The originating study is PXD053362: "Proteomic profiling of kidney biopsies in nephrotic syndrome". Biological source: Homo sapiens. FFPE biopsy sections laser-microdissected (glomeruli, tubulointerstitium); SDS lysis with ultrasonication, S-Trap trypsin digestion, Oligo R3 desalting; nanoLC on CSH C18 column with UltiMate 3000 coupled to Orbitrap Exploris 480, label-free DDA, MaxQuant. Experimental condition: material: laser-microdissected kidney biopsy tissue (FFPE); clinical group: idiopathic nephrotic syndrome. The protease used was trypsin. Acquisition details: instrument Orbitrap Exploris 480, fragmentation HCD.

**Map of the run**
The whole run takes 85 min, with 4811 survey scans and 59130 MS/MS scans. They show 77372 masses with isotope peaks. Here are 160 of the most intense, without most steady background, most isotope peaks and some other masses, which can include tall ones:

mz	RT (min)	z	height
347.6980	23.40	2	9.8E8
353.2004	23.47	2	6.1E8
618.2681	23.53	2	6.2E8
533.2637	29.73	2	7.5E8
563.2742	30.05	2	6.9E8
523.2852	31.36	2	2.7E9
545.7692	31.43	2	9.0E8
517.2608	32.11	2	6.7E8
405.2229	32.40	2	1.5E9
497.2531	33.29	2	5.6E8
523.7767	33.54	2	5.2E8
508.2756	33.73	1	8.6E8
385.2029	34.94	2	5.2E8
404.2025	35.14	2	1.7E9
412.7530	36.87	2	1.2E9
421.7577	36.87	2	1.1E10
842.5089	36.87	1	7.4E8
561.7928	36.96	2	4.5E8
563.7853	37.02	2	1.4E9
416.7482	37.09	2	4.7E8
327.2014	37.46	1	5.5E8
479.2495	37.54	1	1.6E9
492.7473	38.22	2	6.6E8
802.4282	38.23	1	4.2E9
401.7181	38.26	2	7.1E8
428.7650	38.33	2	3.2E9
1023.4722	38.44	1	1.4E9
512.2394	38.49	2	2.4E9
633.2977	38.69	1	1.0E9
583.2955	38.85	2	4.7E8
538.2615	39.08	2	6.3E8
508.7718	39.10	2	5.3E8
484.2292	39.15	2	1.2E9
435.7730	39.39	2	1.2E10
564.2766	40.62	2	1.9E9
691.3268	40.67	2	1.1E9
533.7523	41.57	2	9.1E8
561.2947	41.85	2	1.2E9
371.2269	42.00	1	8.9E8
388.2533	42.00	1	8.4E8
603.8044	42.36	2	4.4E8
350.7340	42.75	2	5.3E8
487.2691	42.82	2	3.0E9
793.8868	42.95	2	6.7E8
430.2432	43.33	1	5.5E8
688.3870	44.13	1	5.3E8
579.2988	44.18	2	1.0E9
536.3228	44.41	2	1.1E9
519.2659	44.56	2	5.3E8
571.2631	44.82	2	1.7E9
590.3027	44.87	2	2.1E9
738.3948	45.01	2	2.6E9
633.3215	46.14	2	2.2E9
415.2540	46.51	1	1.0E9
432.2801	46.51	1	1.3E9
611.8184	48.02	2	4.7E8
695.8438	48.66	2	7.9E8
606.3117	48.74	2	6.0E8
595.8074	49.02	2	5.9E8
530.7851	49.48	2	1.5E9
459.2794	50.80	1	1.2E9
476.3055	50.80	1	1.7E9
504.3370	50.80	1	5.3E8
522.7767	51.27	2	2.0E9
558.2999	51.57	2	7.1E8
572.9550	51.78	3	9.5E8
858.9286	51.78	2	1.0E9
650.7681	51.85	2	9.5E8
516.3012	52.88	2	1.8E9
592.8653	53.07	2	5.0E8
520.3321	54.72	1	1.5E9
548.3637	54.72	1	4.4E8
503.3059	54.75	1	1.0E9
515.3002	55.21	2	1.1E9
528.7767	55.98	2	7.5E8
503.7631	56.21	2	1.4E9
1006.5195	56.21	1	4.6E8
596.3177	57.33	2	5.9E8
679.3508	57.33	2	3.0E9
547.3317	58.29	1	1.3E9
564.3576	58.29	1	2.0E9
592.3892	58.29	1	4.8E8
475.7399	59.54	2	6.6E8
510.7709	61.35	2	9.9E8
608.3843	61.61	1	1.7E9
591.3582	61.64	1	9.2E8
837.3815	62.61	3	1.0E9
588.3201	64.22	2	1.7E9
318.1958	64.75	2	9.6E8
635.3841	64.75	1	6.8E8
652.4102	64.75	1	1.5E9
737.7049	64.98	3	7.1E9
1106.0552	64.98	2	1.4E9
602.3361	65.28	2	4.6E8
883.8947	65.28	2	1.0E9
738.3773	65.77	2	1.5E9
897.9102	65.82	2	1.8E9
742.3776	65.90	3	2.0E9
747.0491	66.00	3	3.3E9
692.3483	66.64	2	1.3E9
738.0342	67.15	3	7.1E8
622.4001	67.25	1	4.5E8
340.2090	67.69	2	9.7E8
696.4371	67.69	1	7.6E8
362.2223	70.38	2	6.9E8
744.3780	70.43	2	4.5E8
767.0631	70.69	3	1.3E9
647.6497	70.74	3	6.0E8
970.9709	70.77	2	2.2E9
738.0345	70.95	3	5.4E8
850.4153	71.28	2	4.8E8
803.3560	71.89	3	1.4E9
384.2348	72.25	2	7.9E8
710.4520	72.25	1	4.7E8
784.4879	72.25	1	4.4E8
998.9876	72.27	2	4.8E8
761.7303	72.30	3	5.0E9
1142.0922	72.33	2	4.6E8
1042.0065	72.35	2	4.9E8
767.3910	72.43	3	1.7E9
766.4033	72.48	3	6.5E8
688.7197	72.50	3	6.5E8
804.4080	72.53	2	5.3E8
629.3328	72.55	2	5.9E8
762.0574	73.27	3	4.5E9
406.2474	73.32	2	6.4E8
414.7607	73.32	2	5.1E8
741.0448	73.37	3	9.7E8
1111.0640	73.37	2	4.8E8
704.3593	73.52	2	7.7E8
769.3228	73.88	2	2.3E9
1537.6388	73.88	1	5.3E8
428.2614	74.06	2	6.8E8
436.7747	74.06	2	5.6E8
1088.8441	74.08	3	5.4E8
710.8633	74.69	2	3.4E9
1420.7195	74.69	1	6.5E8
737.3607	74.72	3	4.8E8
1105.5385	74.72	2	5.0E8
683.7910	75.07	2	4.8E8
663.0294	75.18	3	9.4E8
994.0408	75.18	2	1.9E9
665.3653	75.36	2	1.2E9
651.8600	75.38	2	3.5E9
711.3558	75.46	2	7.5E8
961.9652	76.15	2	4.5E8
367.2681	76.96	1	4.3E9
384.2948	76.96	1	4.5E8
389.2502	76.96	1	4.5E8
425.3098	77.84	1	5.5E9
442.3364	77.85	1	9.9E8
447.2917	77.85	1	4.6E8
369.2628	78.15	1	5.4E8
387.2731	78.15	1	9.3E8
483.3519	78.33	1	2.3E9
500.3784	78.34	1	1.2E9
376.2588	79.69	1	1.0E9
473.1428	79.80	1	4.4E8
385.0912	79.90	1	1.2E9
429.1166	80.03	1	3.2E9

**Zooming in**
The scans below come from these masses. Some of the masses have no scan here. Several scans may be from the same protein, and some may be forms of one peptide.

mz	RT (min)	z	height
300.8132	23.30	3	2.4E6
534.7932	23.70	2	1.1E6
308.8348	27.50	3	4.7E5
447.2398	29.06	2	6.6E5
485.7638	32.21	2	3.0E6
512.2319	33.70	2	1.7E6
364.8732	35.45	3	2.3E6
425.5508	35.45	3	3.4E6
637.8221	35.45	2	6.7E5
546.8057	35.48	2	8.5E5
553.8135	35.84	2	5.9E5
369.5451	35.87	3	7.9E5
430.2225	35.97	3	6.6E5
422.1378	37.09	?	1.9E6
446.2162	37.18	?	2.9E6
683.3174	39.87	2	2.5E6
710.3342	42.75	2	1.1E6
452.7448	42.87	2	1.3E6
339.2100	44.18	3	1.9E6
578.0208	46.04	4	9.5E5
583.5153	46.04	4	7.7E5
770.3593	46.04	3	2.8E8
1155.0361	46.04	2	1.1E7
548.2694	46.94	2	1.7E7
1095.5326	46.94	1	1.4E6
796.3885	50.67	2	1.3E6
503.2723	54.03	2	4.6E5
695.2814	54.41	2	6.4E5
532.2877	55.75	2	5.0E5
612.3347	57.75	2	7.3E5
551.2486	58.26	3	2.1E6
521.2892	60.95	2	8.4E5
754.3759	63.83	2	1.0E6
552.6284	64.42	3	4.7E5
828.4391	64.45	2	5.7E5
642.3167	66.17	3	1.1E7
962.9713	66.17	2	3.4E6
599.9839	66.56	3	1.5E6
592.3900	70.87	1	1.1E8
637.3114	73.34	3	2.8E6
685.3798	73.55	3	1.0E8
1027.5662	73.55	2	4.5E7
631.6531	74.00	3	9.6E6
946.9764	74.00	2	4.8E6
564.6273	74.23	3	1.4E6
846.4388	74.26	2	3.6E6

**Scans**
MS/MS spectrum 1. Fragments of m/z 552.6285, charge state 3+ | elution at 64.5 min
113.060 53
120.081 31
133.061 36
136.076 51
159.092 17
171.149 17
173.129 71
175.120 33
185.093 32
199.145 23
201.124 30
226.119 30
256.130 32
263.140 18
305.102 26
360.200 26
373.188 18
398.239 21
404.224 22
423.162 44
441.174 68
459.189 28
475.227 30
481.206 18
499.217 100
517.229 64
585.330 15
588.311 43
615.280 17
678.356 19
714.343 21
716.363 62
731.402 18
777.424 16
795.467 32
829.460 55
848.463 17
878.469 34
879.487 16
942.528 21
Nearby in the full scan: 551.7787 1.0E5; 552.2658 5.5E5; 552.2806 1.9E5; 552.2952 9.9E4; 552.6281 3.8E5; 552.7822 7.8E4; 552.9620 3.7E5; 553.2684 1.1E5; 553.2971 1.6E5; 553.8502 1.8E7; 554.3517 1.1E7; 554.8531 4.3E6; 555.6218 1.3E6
Annotation: 175.120 = y1, 360.200 = y3, 475.227 = y4, 588.311 = y5, 829.460 = y7, 201.124 = b2, 615.280 = b6, 714.343 = b7, 173.129 = a2, 398.239 = internal-ANVL
Top hit: TVDNANVLLQIDNAR (prob. 99%)

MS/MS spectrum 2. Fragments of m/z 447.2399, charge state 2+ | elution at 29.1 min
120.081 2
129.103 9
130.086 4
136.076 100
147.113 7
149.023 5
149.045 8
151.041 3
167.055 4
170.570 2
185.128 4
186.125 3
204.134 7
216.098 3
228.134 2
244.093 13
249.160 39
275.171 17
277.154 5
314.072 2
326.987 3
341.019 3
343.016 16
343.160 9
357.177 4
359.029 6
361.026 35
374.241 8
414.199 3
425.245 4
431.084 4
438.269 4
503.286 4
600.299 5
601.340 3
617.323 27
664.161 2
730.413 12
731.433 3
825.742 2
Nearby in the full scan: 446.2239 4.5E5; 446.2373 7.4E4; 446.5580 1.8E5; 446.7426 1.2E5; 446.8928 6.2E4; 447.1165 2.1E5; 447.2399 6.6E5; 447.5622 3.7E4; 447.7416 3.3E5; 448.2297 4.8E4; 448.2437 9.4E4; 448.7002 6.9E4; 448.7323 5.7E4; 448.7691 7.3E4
Annotation: 147.113 = y1, 204.134 = y2, 275.171 = y3, 374.241 = y4, 503.286 = y5, 617.323 = y6, 730.413 = y7, 277.154 = b2, 129.103 = y1-H2O, 130.086 = y1-NH3, 186.125 = y2-H2O, 600.299 = y6-NH3, 249.160 = a2, 216.098 = internal-NE-CO, 228.134 = internal-LN, 244.093 = internal-NE, 343.160 = internal-NEV, 357.177 = internal-LNE, 414.199 = internal-NEVA, 136.076 = imm Y
Top hit: YLNEVAGK (prob. 99%)

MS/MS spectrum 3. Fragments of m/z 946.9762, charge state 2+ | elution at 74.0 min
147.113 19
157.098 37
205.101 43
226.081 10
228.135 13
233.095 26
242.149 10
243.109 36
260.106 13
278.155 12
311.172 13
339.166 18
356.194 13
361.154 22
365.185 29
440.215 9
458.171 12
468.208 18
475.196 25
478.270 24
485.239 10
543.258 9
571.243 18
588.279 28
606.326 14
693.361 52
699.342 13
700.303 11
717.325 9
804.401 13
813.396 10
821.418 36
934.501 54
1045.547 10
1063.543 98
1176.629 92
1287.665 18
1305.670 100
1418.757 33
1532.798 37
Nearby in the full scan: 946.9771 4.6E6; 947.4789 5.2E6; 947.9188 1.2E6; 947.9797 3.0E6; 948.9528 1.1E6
Annotation: 147.113 = y1, 278.155 = y2, 365.185 = y3, 478.270 = y4, 606.326 = y5, 693.361 = y6, 821.418 = y7, 934.501 = y8, 1063.543 = y9, 1176.629 = y10, 1305.670 = y11, 1418.757 = y12, 1532.798 = y13, 233.095 = b2, 361.154 = b3, 475.196 = b4, 588.279 = b5, 717.325 = b6, 1287.665 = y11-H2O, 458.171 = b4-NH3, 700.303 = b6-NH3, 205.101 = a2, 228.135 = internal-NL, 242.149 = internal-LQ, 243.109 = internal-QN, 260.106 = internal-MQ, 356.194 = internal-QNL, 485.239 = internal-QNLE
Top hit: TMQNLEIELQSQLSMK (prob. 99%)

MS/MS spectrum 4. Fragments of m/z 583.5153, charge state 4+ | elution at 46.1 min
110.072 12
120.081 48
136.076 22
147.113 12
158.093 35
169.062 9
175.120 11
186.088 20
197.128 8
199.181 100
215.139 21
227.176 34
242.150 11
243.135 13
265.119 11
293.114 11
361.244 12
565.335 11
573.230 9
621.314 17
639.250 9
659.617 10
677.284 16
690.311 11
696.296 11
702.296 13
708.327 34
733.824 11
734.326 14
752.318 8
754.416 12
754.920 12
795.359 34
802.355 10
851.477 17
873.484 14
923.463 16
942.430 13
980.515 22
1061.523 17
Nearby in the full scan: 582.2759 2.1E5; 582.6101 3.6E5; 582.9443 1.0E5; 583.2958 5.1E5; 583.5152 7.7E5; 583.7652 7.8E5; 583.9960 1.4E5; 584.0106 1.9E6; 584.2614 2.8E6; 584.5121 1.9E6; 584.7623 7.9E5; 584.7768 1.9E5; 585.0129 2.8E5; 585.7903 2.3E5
Annotation: no ion series assigned
Top hit: no reliable match

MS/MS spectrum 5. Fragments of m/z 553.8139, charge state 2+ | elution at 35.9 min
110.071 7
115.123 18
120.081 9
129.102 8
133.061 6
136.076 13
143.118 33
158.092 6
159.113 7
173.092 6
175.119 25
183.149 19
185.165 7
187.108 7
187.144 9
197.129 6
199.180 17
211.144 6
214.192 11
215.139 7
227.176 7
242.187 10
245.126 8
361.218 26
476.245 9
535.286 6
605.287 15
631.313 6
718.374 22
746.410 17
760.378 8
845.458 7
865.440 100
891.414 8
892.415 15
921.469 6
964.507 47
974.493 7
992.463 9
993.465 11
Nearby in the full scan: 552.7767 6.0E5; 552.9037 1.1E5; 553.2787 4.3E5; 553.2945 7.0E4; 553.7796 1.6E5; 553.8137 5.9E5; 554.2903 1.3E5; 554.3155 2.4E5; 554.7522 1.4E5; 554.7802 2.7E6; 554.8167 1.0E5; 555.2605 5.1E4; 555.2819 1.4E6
Annotation: 175.119 = y1, 361.218 = y3, 476.245 = y4, 605.287 = y5, 718.374 = y6, 865.440 = y7, 964.507 = y8, 242.187 = b2, 746.410 = b6, 158.092 = y1-NH3, 245.126 = y2-NH3, 115.123 = a1, 214.192 = a2, 159.113 = internal-VS-CO, 187.108 = internal-VS, 120.081 = imm F
Top hit: K(me)VFIEDVSR (prob. 90%)

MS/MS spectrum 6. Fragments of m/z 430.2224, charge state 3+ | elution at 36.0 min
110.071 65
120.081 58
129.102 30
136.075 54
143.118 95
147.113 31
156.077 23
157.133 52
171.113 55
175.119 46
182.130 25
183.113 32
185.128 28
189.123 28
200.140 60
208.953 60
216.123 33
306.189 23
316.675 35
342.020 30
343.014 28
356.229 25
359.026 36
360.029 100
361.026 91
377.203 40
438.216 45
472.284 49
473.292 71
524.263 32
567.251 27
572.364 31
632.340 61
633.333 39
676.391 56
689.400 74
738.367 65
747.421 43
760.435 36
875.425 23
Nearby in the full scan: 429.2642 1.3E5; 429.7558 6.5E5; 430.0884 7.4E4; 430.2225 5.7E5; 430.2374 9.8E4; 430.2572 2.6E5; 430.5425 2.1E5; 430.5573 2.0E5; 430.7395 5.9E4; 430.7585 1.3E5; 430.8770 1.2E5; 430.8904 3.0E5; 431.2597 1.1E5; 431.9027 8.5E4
Annotation: 147.113 = y1, 377.203 = y3, 738.367 = y6, 875.425 = y7, 438.216 = y7++, 524.263 = y9++, 129.102 = y1-H2O, 110.071 = imm H, 120.081 = imm F
Top hit: AGIATHFVDSE(me)K (prob. 35%)

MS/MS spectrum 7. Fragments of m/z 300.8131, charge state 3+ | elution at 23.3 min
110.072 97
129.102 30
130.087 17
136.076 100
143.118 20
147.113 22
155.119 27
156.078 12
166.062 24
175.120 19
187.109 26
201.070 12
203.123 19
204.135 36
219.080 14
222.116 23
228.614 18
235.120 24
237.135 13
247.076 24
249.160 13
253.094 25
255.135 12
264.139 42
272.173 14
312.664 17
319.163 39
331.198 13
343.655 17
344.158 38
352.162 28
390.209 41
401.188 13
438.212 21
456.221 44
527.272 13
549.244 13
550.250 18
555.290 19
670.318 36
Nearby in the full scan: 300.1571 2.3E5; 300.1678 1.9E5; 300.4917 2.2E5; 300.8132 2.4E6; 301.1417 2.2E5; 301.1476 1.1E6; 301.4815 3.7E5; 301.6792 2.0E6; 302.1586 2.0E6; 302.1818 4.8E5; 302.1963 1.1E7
Annotation: 147.113 = y1, 204.135 = y2, 319.163 = y3, 456.221 = y4, 228.614 = y4++, 555.290 = y5, 670.318 = y6, 129.102 = y1-H2O, 130.087 = y1-NH3, 187.109 = y2-NH3, 438.212 = y4-H2O, 203.123 = a2, 352.162 = internal-DVH, 110.072 = imm H
Top hit: VMDVHDGK (prob. 99%)

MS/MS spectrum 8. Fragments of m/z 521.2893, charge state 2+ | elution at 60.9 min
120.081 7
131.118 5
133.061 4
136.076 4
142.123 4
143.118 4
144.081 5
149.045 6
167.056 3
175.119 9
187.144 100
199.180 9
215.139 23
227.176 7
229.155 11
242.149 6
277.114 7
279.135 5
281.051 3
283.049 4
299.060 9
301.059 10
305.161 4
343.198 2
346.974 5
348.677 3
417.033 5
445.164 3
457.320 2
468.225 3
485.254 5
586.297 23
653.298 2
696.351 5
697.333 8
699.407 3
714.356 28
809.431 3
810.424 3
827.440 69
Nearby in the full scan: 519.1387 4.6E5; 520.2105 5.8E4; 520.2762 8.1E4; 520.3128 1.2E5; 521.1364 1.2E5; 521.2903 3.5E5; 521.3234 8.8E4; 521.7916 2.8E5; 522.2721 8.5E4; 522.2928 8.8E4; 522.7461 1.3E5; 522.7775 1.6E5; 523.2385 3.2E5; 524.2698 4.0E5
Annotation: 175.119 = y1, 485.254 = y3, 586.297 = y4, 714.356 = y5, 827.440 = y6, 215.139 = b2, 305.161 = y2-NH3, 468.225 = y3-NH3, 696.351 = y5-H2O, 697.333 = y5-NH3, 348.677 = y5-H2O++, 809.431 = y6-H2O, 187.144 = a2, 199.180 = internal-IL-CO, 227.176 = internal-IL, 242.149 = internal-LQ, 343.198 = internal-LQT, 120.081 = imm F, 136.076 = imm Y
Top hit: TILQTYFR (prob. 99%)

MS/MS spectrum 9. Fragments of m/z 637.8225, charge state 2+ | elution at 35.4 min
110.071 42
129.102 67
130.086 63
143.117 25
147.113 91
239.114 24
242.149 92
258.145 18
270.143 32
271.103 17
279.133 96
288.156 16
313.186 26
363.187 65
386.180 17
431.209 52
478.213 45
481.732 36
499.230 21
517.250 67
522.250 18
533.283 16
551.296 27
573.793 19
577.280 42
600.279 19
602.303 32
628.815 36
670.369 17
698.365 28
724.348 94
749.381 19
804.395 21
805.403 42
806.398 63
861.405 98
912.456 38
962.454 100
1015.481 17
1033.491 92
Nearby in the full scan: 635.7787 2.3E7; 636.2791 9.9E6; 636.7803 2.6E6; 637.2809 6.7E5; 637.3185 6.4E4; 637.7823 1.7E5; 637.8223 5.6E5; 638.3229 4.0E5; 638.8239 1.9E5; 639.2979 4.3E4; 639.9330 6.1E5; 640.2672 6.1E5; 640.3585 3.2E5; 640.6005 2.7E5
Annotation: 147.113 = y1, 363.187 = y3, 478.213 = y4, 577.280 = y5, 724.348 = y6, 861.405 = y7, 431.209 = y7++, 962.454 = y8, 481.732 = y8++, 1033.491 = y9, 517.250 = y9++, 573.793 = y10++, 602.303 = y11++, 242.149 = b3, 313.186 = b4, 551.296 = b6, 698.365 = b7, 912.456 = b9, 129.102 = y1-H2O, 130.086 = y1-NH3, 258.145 = y2-H2O, 1015.481 = y9-H2O, 533.283 = b6-H2O, 670.369 = a7, 628.815 = prec-H2O++, 239.114 = internal-TH, 386.180 = internal-THF, 499.230 = internal-HFVD, 110.071 = imm H
Top hit: AGIATHFVDSEK (prob. 99%)

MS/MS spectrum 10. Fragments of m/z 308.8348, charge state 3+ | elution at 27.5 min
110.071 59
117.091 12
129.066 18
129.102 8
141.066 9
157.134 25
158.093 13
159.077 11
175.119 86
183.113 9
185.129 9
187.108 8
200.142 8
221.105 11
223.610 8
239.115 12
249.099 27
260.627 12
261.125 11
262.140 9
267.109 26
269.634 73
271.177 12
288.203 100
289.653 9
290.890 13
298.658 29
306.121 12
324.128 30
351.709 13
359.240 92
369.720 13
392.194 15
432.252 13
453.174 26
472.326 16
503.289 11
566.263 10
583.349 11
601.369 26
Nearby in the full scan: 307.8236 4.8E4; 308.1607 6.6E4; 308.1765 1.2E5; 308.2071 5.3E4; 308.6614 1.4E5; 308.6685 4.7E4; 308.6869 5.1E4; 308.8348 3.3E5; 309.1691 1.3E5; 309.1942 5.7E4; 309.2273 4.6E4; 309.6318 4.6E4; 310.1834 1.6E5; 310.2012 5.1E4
Annotation: 175.119 = y1, 288.203 = y2, 359.240 = y3, 472.326 = y4, 369.720 = y6++, 453.174 = b4, 566.263 = b5, 158.093 = y1-NH3, 271.177 = y2-NH3, 159.077 = a2, 157.134 = internal-IA-CO, 185.129 = internal-IA, 239.115 = internal-EH-CO, 249.099 = internal-EH-H2O, 267.109 = internal-EH, 110.071 = imm H
Top hit: ADEHIALR (prob. 55%) / ADHEIALR (prob. 40%)
Two adjacent residues could be the other way round.

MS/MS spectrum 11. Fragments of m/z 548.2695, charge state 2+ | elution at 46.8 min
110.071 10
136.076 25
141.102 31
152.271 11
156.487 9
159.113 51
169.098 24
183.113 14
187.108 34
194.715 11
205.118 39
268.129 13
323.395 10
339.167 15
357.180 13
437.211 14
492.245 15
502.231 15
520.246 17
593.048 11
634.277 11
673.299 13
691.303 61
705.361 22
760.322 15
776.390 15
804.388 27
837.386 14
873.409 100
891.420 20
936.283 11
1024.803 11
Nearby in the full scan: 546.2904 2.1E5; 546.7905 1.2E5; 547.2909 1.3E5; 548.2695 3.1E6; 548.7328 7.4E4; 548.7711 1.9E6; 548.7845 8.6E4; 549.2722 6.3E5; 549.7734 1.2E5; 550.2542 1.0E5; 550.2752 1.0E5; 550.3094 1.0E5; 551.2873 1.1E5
Annotation: 205.118 = y2, 169.098 = b2, 357.180 = b4, 520.246 = b5, 634.277 = b7, 691.303 = b8, 804.388 = b9, 891.420 = b10, 187.108 = y2-H2O, 339.167 = b4-H2O, 502.231 = b5-H2O, 673.299 = b8-H2O, 873.409 = b10-H2O, 141.102 = a2, 492.245 = a5, 776.390 = a9, 136.076 = imm Y
Top hit: APSTYGGGLSVS (prob. 99%)

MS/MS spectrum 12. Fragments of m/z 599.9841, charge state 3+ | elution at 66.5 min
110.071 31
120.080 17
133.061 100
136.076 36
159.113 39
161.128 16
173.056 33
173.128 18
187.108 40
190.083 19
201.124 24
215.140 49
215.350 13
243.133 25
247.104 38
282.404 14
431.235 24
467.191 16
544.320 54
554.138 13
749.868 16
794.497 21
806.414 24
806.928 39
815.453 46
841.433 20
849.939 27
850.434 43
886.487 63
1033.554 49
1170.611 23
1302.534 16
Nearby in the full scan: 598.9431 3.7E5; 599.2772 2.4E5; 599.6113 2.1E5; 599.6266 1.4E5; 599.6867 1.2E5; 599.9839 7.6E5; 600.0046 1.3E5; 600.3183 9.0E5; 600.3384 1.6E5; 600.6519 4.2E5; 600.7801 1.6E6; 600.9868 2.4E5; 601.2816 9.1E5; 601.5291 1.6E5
Annotation: no ion series assigned
Top hit: no confident match

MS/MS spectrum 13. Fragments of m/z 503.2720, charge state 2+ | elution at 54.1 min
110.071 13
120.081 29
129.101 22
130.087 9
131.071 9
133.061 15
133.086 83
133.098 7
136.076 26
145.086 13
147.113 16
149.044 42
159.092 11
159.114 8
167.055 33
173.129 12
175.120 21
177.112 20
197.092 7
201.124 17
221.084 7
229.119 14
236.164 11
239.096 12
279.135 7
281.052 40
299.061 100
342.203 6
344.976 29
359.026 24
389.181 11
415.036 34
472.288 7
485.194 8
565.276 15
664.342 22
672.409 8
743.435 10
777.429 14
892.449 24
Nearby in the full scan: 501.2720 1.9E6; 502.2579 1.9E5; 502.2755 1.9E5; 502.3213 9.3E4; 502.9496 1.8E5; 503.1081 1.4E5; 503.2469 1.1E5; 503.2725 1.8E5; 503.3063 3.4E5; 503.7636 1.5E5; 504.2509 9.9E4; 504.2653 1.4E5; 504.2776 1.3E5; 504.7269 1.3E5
Annotation: 565.276 = y4, 664.342 = y5, 777.429 = y6, 892.449 = y7, 229.119 = b2, 342.203 = b3, 201.124 = a2, 120.081 = imm F
Top hit: IDIVENRF (prob. 80%)

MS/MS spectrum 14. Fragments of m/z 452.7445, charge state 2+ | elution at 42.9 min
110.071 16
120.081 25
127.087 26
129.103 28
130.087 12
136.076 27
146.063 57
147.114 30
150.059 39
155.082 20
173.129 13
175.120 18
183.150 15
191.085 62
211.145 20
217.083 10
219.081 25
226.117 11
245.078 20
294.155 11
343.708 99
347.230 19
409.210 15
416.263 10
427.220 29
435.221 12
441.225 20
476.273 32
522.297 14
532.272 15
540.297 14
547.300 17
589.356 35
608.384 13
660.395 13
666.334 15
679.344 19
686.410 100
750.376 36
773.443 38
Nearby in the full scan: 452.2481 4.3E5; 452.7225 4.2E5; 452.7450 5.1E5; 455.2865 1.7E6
Annotation: 147.114 = y1, 347.230 = y3, 476.273 = y4, 589.356 = y5, 686.410 = y6, 343.708 = y6++, 773.443 = y7, 219.081 = b2, 129.103 = y1-H2O, 130.087 = y1-NH3, 191.085 = a2, 183.150 = internal-PL-CO, 211.145 = internal-PL, 217.083 = internal-ES, 427.220 = internal-SPLE
Top hit: MSPLESIK (prob. 99%)

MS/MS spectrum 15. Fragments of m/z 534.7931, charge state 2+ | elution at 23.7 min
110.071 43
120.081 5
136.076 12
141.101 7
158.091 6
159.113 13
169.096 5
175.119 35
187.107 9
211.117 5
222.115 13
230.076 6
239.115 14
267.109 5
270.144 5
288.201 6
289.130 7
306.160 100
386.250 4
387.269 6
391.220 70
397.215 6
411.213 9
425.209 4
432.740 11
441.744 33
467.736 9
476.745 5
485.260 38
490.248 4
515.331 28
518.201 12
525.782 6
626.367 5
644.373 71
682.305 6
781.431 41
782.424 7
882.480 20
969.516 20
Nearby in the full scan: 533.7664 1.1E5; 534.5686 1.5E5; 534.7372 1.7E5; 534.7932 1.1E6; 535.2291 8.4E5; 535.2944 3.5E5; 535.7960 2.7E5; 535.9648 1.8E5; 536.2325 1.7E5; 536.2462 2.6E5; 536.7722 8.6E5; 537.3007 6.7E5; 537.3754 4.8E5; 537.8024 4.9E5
Annotation: 175.119 = y1, 288.201 = y2, 387.269 = y3, 515.331 = y4, 644.373 = y5, 781.431 = y6, 391.220 = y6++, 882.480 = y7, 441.744 = y7++, 969.516 = y8, 485.260 = y8++, 187.107 = b2, 158.091 = y1-NH3, 626.367 = y5-H2O, 432.740 = y7-H2O++, 476.745 = y8-NH3++, 169.096 = b2-H2O, 270.144 = b3-H2O, 159.113 = a2, 211.117 = internal-TH-CO, 239.115 = internal-TH, 267.109 = internal-HE, 110.071 = imm H
Top hit: VSTHEQVLR (prob. 99%)

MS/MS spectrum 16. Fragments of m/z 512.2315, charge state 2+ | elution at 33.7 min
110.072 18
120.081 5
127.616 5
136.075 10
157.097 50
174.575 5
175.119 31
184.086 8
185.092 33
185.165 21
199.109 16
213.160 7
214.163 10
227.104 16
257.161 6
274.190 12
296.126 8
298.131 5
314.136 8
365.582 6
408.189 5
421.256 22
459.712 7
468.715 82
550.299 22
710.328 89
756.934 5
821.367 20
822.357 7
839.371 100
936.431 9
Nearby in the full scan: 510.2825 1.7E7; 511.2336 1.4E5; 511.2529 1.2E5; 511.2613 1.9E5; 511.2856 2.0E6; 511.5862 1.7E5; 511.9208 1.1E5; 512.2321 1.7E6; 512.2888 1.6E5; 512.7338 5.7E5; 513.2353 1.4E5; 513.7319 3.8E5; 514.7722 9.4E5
Annotation: 175.119 = y1, 274.190 = y2, 421.256 = y3, 550.299 = y4, 710.328 = y5, 839.371 = y6, 936.431 = y7, 468.715 = y7++, 185.092 = b2, 314.136 = b3, 257.161 = y2-NH3, 821.367 = y6-H2O, 459.712 = y7-H2O++, 296.126 = b3-H2O, 157.097 = a2, 199.109 = internal-PE-CO, 227.104 = internal-PE, 120.081 = imm F
Top hit: SPEC(cam)EFVR (prob. 99%)

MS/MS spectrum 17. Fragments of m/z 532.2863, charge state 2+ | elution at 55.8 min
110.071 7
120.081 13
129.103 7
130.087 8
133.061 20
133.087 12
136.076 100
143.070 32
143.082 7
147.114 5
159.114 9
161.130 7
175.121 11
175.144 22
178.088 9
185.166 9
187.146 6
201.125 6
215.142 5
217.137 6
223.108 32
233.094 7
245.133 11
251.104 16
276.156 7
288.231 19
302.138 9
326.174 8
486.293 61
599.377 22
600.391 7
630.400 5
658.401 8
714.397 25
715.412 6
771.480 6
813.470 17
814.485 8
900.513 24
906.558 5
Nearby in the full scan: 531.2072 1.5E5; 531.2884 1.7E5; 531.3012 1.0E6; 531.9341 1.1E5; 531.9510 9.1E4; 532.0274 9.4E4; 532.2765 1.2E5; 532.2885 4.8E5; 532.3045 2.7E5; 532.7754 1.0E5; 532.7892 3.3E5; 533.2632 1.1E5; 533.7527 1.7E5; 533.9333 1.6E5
Annotation: no ion series assigned
Top hit: not identified

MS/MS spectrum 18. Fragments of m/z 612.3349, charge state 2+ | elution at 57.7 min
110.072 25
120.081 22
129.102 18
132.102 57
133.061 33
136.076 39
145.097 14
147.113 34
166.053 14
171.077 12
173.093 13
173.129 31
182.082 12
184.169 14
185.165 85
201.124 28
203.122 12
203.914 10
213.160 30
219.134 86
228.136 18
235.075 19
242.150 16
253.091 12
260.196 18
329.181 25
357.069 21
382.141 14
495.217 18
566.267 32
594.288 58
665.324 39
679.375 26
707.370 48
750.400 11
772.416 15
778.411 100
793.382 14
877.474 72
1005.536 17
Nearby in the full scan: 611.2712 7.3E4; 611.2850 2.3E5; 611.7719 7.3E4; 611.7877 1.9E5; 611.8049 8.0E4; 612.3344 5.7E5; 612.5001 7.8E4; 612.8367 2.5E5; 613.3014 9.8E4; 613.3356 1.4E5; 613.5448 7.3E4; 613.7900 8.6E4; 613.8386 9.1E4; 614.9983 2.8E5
Annotation: 132.102 = y1, 219.134 = y2, 213.160 = b2, 594.288 = b5, 707.370 = b6, 778.411 = b7, 877.474 = b8, 1005.536 = b9, 201.124 = y2-H2O, 329.181 = y3-H2O, 185.165 = a2, 679.375 = a6, 228.136 = internal-VQ, 253.091 = internal-DH, 495.217 = internal-EDHL, 110.072 = imm H
Top hit: LVEDHLAVQSL (prob. 99%)

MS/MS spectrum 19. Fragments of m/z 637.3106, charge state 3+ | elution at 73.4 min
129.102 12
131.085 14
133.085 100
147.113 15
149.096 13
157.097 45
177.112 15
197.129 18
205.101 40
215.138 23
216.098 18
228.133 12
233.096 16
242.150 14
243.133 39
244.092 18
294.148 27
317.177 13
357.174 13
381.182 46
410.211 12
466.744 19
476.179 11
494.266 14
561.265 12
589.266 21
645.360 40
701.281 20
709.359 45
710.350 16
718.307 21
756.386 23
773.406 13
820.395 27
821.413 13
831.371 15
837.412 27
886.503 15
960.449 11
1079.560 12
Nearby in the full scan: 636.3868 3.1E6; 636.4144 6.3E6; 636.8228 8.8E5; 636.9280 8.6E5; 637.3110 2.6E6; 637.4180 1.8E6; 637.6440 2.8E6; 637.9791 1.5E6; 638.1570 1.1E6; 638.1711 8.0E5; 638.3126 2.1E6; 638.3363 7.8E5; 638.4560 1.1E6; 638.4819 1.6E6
Annotation: 147.113 = y1, 294.148 = y2, 381.182 = y3, 494.266 = y4, 709.359 = y6, 837.412 = y7, 1079.560 = y9, 233.096 = b2, 476.179 = b4, 589.266 = b5, 718.307 = b6, 960.449 = b8, 129.102 = y1-H2O, 645.360 = y6-CH4SO, 820.395 = y7-NH3, 410.211 = y7-H2O++, 886.503 = y8-CH4SO, 466.744 = y8-H2O++, 701.281 = b6-NH3, 205.101 = a2, 215.138 = internal-LE-CO, 216.098 = internal-QS, 242.150 = internal-LQ, 243.133 = internal-LE, 244.092 = internal-QN(deam)
Top hit: TMQN(deam)LEIELQSQLSM(ox)K (prob. 60%) / TMQ(deam)NLEIELQSQLSM(ox)K (prob. 35%)
The site of the modification is ambiguous.

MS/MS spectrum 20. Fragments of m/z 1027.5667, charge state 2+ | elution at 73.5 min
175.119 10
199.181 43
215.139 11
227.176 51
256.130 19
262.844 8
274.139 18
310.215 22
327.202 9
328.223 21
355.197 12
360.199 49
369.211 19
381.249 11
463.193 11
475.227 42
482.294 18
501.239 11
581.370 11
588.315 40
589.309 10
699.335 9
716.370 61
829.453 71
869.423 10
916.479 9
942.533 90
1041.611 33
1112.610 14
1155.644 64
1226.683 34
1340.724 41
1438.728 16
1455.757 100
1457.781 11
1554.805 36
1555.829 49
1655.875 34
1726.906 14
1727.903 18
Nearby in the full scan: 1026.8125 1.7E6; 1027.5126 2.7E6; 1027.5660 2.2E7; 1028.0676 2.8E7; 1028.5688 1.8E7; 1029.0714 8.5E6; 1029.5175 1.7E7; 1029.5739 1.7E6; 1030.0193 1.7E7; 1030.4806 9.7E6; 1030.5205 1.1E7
Against scan 1, the neutral mass is about 398.26 Da heavier. Shared peaks include that scan's y1, y3, y4, y5 and y7. Shifted by that mass: scan 1's b7 to 1112.610 (b11 here).
Annotation: 175.119 = y1, 360.199 = y3, 475.227 = y4, 588.315 = y5, 716.370 = y6, 829.453 = y7, 942.533 = y8, 1041.611 = y9, 1155.644 = y10, 1226.683 = y11, 1340.724 = y12, 1455.757 = y13, 1554.805 = y14, 1655.875 = y15, 1726.906 = y16, 227.176 = b2, 328.223 = b3, 1112.610 = b11, 699.335 = y6-NH3, 1438.728 = y13-NH3, 310.215 = b3-H2O, 381.249 = b4-H2O, 482.294 = b5-H2O, 581.370 = b6-H2O, 199.181 = a2, 215.139 = internal-LT, 256.130 = internal-TAT-H2O, 274.139 = internal-TAT, 327.202 = internal-NVL, 1727.903 = y16 iso1
Top hit: ILTATVDNANVLLQIDNAR (prob. 99%)

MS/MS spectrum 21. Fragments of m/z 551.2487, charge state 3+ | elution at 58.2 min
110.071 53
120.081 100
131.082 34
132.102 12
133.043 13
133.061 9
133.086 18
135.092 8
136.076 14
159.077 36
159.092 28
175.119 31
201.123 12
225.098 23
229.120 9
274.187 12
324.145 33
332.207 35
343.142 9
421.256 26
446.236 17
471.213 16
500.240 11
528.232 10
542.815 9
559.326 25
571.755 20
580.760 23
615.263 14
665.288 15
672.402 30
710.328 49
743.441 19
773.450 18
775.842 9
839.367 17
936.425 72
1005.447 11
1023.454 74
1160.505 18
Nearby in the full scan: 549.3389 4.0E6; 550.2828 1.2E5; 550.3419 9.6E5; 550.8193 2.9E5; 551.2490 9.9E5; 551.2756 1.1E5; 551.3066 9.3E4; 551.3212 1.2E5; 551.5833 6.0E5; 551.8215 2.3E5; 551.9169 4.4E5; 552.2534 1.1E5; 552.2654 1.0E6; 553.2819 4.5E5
Compared with scan 16, the neutral mass is about 628.28 Da heavier. Recurring here: that scan's y1, y2, y3, y5, y6 and y7.
Annotation: 175.119 = y1, 274.187 = y2, 421.256 = y3, 710.328 = y5, 839.367 = y6, 936.425 = y7, 1023.454 = y8, 1160.505 = y9, 580.760 = y9++, 775.842 = y12++, 159.077 = b2, 1005.447 = y8-H2O, 571.755 = y9-H2O++, 665.288 = y10-NH3++, 131.082 = a2, 225.098 = internal-HS, 324.145 = internal-WH, 471.213 = internal-FWH, 528.232 = internal-GFWH, 110.071 = imm H, 120.081 = imm F, 133.043 = imm C(cam), 159.092 = imm W
Top hit: TGFWHSPEC(cam)EFVR (prob. 99%)

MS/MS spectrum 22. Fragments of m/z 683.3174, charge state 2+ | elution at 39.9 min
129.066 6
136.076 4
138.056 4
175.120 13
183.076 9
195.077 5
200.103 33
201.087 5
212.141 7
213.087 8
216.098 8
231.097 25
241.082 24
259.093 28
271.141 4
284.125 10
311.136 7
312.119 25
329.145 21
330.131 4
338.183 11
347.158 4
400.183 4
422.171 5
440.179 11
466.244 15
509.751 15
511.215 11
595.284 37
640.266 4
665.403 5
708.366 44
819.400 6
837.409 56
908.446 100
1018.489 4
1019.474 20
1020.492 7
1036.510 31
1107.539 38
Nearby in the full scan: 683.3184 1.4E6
Annotation: 175.120 = y1, 338.183 = y2, 466.244 = y3, 595.284 = y4, 708.366 = y5, 837.409 = y6, 908.446 = y7, 1036.510 = y8, 1107.539 = y9, 259.093 = b2, 330.131 = b3, 819.400 = y6-H2O, 1018.489 = y8-H2O, 1019.474 = y8-NH3, 509.751 = y8-H2O++, 241.082 = b2-H2O, 312.119 = b3-H2O, 440.179 = b4-H2O, 511.215 = b5-H2O, 640.266 = b6-H2O, 231.097 = a2, 183.076 = internal-EA-H2O, 200.103 = internal-AQ, 201.087 = internal-EA, 271.141 = internal-AQA, 311.136 = internal-EAQ-H2O, 329.145 = internal-EAQ, 400.183 = internal-EAQA, 136.076 = imm Y
Top hit: EEAQAEIEQYR (prob. 99%)

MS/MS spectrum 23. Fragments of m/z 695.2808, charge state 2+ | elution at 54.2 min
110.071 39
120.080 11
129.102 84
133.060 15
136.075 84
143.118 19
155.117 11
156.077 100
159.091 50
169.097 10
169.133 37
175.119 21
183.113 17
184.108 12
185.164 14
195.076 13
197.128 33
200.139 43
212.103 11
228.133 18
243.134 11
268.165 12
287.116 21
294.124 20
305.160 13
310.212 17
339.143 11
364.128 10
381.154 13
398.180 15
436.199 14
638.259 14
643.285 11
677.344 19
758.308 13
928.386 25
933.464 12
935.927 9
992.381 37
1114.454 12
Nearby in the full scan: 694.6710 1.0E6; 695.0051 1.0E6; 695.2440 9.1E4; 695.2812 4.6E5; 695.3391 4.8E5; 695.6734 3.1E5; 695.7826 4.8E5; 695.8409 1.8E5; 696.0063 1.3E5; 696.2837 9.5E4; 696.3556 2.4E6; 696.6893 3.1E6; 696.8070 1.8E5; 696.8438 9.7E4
Annotation: 156.077 = y1, 287.116 = y2, 643.285 = y5, 758.308 = y6, 992.381 = y8, 638.259 = y10++, 212.103 = b2, 398.180 = b3, 928.386 = y8-CH4SO, 1114.454 = y9-CH4SO, 195.076 = b2-NH3, 381.154 = b3-NH3, 184.108 = a2, 110.071 = imm H, 159.091 = imm W
Top hit: NPWSM(ox)DENLMH (prob. 99%)

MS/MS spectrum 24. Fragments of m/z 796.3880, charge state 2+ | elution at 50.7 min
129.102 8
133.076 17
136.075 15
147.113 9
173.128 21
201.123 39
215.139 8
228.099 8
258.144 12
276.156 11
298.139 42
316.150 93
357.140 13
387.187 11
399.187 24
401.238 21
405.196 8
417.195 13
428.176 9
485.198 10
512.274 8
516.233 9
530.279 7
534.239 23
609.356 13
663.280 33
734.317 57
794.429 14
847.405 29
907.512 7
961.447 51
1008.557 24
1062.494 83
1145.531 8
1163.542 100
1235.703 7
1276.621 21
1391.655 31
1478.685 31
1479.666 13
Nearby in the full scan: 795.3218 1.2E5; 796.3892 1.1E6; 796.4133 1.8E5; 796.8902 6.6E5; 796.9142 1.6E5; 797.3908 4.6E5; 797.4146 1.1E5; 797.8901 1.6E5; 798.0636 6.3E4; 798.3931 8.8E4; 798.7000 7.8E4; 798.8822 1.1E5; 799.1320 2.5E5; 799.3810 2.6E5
Annotation: 147.113 = y1, 276.156 = y2, 405.196 = y3, 534.239 = y4, 663.280 = y5, 734.317 = y6, 847.405 = y7, 961.447 = y8, 1062.494 = y9, 1163.542 = y10, 1276.621 = y11, 1391.655 = y12, 1478.685 = y13, 201.123 = b2, 316.150 = b3, 530.279 = b5, 129.102 = y1-H2O, 258.144 = y2-H2O, 387.187 = y3-H2O, 516.233 = y4-H2O, 1145.531 = y10-H2O, 298.139 = b3-H2O, 512.274 = b5-H2O, 173.128 = a2, 215.139 = internal-LT, 417.195 = internal-SDLT
Top hit: ISDLTTNLAEEEEK (prob. 99%)

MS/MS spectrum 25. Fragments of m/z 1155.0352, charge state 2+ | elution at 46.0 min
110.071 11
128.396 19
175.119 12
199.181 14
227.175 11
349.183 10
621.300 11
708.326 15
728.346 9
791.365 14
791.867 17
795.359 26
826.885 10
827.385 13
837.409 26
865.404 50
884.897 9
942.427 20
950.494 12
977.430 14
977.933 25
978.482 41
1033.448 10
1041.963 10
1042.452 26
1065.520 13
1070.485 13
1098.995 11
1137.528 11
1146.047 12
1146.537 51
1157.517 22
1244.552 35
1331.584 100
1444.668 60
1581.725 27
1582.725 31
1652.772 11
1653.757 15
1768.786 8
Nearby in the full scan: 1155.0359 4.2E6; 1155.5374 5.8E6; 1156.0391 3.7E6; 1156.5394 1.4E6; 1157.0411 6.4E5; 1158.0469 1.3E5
Annotation: 175.119 = y1, 349.183 = y3, 621.300 = y6, 708.326 = y7, 795.359 = y8, 942.427 = y9, 1070.485 = y10, 1157.517 = y11, 1244.552 = y12, 1331.584 = y13, 1444.668 = y14, 1581.725 = y15, 791.365 = y15++, 1652.772 = y16, 826.885 = y16++, 977.430 = y19++, 227.175 = b2, 728.346 = b7, 865.404 = b8, 978.482 = b9, 1065.520 = b10, 1033.448 = y20-NH3++, 199.181 = a2, 837.409 = a8, 950.494 = a9, 110.071 = imm H, 791.867 = y15++ iso1, 827.385 = y16++ iso1, 977.933 = y19++ iso1, 1582.725 = y15 iso1
Top hit: LLEGEDAHLSSSQFSSGSQSSR (prob. 99%)

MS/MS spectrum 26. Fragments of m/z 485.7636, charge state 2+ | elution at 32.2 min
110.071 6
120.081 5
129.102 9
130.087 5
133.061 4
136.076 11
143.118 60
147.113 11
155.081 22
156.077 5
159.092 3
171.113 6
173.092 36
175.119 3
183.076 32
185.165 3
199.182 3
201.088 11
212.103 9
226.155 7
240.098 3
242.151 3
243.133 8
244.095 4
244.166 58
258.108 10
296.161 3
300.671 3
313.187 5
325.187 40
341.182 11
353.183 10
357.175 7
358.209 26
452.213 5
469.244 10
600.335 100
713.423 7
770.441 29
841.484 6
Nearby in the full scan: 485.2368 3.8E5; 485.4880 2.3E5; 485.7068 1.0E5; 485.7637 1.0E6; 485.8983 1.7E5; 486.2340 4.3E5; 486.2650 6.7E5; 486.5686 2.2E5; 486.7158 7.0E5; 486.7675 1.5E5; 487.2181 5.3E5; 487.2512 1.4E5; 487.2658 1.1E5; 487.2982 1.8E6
Annotation: 147.113 = y1, 244.166 = y2, 358.209 = y3, 600.335 = y5, 300.671 = y5++, 713.423 = y6, 770.441 = y7, 841.484 = y8, 201.088 = b2, 258.108 = b3, 129.102 = y1-H2O, 130.087 = y1-NH3, 226.155 = y2-H2O, 341.182 = y3-NH3, 469.244 = y4-H2O, 183.076 = b2-H2O, 240.098 = b3-H2O, 353.183 = b4-H2O, 173.092 = a2, 143.118 = internal-GI-CO, 171.113 = internal-GI, 212.103 = internal-NP, 242.151 = internal-AGI, 243.133 = internal-LE, 244.095 = internal-EN, 357.175 = internal-LEN
Top hit: EAGILENPK (prob. 99%)

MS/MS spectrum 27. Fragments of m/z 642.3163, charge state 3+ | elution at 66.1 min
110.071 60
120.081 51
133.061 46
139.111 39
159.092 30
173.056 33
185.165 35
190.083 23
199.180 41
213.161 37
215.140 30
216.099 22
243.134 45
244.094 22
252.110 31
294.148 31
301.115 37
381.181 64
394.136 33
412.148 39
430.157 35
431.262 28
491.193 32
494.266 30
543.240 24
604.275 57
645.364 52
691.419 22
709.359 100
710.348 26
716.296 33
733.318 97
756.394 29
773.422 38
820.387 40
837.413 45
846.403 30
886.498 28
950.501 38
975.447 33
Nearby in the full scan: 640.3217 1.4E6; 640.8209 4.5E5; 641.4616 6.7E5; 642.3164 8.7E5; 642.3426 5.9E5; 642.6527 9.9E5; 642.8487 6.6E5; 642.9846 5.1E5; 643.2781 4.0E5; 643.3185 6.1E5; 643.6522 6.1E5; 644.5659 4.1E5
Annotation: 294.148 = y2, 381.181 = y3, 494.266 = y4, 709.359 = y6, 837.413 = y7, 950.501 = y8, 491.193 = b4, 604.275 = b5, 733.318 = b6, 846.403 = b7, 975.447 = b8, 820.387 = y7-NH3, 886.498 = y8-CH4SO, 716.296 = b6-NH3, 215.140 = internal-LE-CO, 216.099 = internal-QS, 243.134 = internal-LE
Top hit: TM(ox)QNLEIELQSQLSM(ox)K (prob. 99%)

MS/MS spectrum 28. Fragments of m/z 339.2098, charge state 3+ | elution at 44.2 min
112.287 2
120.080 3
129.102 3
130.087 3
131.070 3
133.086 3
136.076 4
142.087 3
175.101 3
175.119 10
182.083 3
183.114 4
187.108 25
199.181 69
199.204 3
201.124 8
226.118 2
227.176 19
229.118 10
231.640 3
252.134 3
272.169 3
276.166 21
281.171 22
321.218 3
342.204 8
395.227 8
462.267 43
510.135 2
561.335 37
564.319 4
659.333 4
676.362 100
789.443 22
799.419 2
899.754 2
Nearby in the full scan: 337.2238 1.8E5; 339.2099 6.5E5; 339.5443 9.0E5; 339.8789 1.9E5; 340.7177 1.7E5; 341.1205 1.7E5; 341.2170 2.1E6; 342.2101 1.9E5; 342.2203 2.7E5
Annotation: 175.119 = y1, 276.166 = y2, 462.267 = y3, 231.640 = y3++, 561.335 = y4, 281.171 = y4++, 676.362 = y5, 789.443 = y6, 395.227 = y6++, 227.176 = b2, 272.169 = y4-H2O++, 659.333 = y5-NH3, 199.181 = a2, 201.124 = internal-LD-CO, 229.118 = internal-LD, 342.204 = internal-LLD
Top hit: ILLDVK(cm)TR (prob. 75%)

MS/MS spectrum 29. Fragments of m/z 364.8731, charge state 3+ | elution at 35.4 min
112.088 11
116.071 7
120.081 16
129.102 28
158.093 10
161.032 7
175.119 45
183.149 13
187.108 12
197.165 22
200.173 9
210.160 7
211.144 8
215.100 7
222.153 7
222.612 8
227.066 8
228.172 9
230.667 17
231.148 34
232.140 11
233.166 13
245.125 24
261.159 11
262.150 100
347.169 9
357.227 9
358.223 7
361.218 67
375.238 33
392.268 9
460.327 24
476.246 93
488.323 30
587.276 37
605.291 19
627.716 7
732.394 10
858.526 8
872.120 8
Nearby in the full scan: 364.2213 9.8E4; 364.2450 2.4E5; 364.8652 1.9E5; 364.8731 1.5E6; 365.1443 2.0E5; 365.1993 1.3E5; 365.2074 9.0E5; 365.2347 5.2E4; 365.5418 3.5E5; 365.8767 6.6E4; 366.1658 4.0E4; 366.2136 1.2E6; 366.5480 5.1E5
Against scan 5, the neutral mass is about 14.02 Da lighter. The peaks in common include scan 5's y1, y3, y4 and y5. Shifted by that mass: scan 5's b2 to 228.172, b6 to 732.394.
Annotation: 175.119 = y1, 262.150 = y2, 361.218 = y3, 476.246 = y4, 605.291 = y5, 228.172 = b2, 375.238 = b3, 488.323 = b4, 732.394 = b6, 158.093 = y1-NH3, 245.125 = y2-NH3, 587.276 = y5-H2O, 210.160 = b2-H2O, 211.144 = b2-NH3, 357.227 = b3-H2O, 200.173 = a2, 460.327 = a4, 187.108 = internal-VS, 233.166 = internal-FI-CO, 261.159 = internal-FI, 112.088 = imm R-NH3, 120.081 = imm F
Top hit: KVFIEDVSR (prob. 99%)

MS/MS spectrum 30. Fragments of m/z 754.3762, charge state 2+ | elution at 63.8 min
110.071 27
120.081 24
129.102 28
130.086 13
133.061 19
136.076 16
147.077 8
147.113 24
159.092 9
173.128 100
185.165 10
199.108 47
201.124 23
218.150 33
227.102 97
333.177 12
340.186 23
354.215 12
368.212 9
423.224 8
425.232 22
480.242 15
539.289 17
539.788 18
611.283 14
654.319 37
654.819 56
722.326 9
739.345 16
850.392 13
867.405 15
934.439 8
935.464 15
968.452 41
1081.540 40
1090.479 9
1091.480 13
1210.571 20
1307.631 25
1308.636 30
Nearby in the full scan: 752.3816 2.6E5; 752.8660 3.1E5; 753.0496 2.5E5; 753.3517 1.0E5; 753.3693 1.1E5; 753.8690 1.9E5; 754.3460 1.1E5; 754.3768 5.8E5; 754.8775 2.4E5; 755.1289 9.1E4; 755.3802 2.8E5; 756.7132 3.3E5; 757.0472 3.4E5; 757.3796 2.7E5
Annotation: 147.113 = y1, 218.150 = y2, 333.177 = y3, 480.242 = y4, 611.283 = y5, 739.345 = y6, 867.405 = y7, 968.452 = y8, 1081.540 = y9, 1210.571 = y10, 1307.631 = y11, 654.319 = y11++, 201.124 = b2, 129.102 = y1-H2O, 130.086 = y1-NH3, 173.128 = a2, 199.108 = internal-PE-CO, 227.102 = internal-PE, 340.186 = internal-PEL, 120.081 = imm F, 654.819 = y11++ iso1, 1308.636 = y11 iso1
Top hit: TVPELTQQMFDAK (prob. 99%)

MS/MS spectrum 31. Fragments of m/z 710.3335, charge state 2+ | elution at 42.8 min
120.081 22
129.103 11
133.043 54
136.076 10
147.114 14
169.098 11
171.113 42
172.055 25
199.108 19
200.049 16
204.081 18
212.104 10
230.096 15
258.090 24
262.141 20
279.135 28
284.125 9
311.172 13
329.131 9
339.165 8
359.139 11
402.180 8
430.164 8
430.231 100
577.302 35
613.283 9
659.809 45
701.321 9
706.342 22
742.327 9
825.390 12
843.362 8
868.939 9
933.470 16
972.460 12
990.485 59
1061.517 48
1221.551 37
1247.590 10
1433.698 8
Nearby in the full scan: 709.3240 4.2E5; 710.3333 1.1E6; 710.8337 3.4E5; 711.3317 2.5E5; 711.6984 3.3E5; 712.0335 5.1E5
Annotation: 147.114 = y1, 262.141 = y2, 430.231 = y4, 577.302 = y5, 706.342 = y6, 933.470 = y9, 990.485 = y10, 1061.517 = y11, 1221.551 = y12, 659.809 = y13++, 199.108 = b2, 359.139 = b3, 843.362 = b9, 129.103 = y1-H2O, 171.113 = a2, 701.321 = prec-H2O++, 169.098 = internal-PA, 230.096 = internal-PC(cam)-CO, 258.090 = internal-PC(cam), 284.125 = internal-PAD, 329.131 = internal-PC(cam)A, 120.081 = imm F, 133.043 = imm C(cam)
Top hit: TPC(cam)AGGAVEFPADK (prob. 99%)

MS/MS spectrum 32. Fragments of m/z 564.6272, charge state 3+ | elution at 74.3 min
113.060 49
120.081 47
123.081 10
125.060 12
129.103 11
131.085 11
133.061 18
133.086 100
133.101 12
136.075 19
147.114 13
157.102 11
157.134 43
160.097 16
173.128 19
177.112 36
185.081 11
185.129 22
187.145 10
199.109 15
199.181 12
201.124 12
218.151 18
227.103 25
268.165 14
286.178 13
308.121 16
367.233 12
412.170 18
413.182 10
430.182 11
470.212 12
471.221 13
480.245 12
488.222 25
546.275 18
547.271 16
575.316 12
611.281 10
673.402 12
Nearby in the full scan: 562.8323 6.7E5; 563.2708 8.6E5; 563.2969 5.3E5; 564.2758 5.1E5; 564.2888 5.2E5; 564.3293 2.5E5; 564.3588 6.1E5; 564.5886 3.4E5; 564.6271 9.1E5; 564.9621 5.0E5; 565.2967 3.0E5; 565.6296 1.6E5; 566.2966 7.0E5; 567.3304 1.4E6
Relative to scan 30, this peptide measures about 184.12 Da heavier. Recurring here: scan 30's y1, y2, y4 and y5.
Annotation: 147.114 = y1, 218.151 = y2, 480.245 = y4, 611.281 = y5, 185.129 = b2, 286.178 = b3, 129.103 = y1-H2O, 201.124 = y2-NH3, 268.165 = b3-H2O, 367.233 = b4-H2O, 157.134 = a2, 120.081 = imm F
Top hit: ALTVPELTQQMFDAK (prob. 90%)

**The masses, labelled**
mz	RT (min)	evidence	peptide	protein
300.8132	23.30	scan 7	VMDVHDGK	KRT14 (or a close relative), a contaminant
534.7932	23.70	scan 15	VSTHEQVLR	KRT14 (or a close relative), a contaminant
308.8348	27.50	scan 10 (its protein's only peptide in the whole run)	ADEHIALR (uncertain)	TICAM1, if the peptide is right (rests on one peptide)
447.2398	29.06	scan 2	YLNEVAGK	ASS1
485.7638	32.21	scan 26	EAGILENPK	ASS1
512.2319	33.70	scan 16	SPEC(cam)EFVR	ASS1
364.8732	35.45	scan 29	KVFIEDVSR	ASS1
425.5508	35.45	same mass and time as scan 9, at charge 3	AGIATHFVDSEK	HIBCH
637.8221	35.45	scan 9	AGIATHFVDSEK	HIBCH
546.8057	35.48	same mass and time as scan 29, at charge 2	KVFIEDVSR	ASS1
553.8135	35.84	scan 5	K(me)VFIEDVSR	ASS1
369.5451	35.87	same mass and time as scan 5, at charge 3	K(me)VFIEDVSR	ASS1
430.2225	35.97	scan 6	AGIATHFVDSE(me)K (only a guess)	HIBCH, if the peptide is right
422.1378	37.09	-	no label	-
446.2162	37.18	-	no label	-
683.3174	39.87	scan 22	EEAQAEIEQYR	ATP6V1G1
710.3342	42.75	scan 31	TPC(cam)AGGAVEFPADK	AMN
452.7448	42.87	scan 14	MSPLESIK	EPHX2
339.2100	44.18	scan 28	ILLDVK(cm)TR (uncertain)	KRT14 (or a close relative), a contaminant, if the peptide is right
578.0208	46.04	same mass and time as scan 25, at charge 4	LLEGEDAHLSSSQFSSGSQSSR	KRT14 (or a close relative), a contaminant
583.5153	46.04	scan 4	no label	-
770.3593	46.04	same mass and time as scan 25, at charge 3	LLEGEDAHLSSSQFSSGSQSSR	KRT14 (or a close relative), a contaminant
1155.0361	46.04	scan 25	LLEGEDAHLSSSQFSSGSQSSR	KRT14 (or a close relative), a contaminant
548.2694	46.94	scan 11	APSTYGGGLSVS	KRT14 (or a close relative), a contaminant
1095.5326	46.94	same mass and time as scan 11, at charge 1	APSTYGGGLSVS	KRT14 (or a close relative), a contaminant
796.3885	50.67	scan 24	ISDLTTNLAEEEEK	MYH11
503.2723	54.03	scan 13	IDIVENRF (uncertain)	ASS1, if the peptide is right
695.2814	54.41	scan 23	NPWSM(ox)DENLMH	ASS1
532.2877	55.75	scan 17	no label	-
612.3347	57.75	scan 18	LVEDHLAVQSL	OGDH (or a close relative)
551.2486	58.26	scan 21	TGFWHSPEC(cam)EFVR	ASS1
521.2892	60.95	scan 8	TILQTYFR	ATP6V1G1
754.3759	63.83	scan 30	TVPELTQQMFDAK	TUBB4B (or a close relative)
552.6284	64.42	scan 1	TVDNANVLLQIDNAR	KRT14 (or a close relative), a contaminant
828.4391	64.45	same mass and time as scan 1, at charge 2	TVDNANVLLQIDNAR	KRT14 (or a close relative), a contaminant
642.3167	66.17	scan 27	TM(ox)QNLEIELQSQLSM(ox)K	KRT14 (or a close relative), a contaminant
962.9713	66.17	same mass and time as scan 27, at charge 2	TM(ox)QNLEIELQSQLSM(ox)K	KRT14 (or a close relative), a contaminant
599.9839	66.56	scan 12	no label	-
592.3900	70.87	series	probably a PEG-type polymer or detergent, in a series 44.026 Da apart in neutral mass	-
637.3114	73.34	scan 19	TMQN(deam)LEIELQSQLSM(ox)K (site uncertain)	KRT14 (or a close relative), a contaminant
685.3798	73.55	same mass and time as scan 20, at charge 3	ILTATVDNANVLLQIDNAR	KRT14 (or a close relative), a contaminant
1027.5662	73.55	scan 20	ILTATVDNANVLLQIDNAR	KRT14 (or a close relative), a contaminant
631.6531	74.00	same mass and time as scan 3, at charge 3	TMQNLEIELQSQLSMK	KRT14 (or a close relative), a contaminant
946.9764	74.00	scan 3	TMQNLEIELQSQLSMK	KRT14 (or a close relative), a contaminant
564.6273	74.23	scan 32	ALTVPELTQQMFDAK	TUBB4B (or a close relative)
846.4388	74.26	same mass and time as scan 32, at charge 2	ALTVPELTQQMFDAK	TUBB4B (or a close relative)

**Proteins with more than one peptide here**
- Scans 1, 3, 7, 11, 15, 19, 20, 25 and 27: 7 peptides of Keratin, type I cytoskeletal 14 (KRT14, P02533), a common contaminant. These scans cover residues 42-53, 176-194, 337-352, 418-439, 452-459 and 461-469 of its 472 residues. 1 of the peptides could also come from a close relative. Scan 28 may belong here too.
- Scans 2, 5, 16, 21, 23, 26 and 29: 6 peptides of Argininosuccinate synthase (ASS1, P00966). These scans cover residues 58-66, 177-187, 191-199, 253-260 and 323-335 of its 412 residues. Scan 13 may belong here too.
- Scans 8 and 22: 2 peptides of V-type proton ATPase subunit G 1 (ATP6V1G1, O75348). These scans cover residues 38-48 and 82-89 of its 118 residues.
- Scans 30 and 32: 2 peptides of Tubulin beta-4B chain (TUBB4B, P68371). These scans cover residues 283-297 of its 445 residues. Each could also come from a close relative.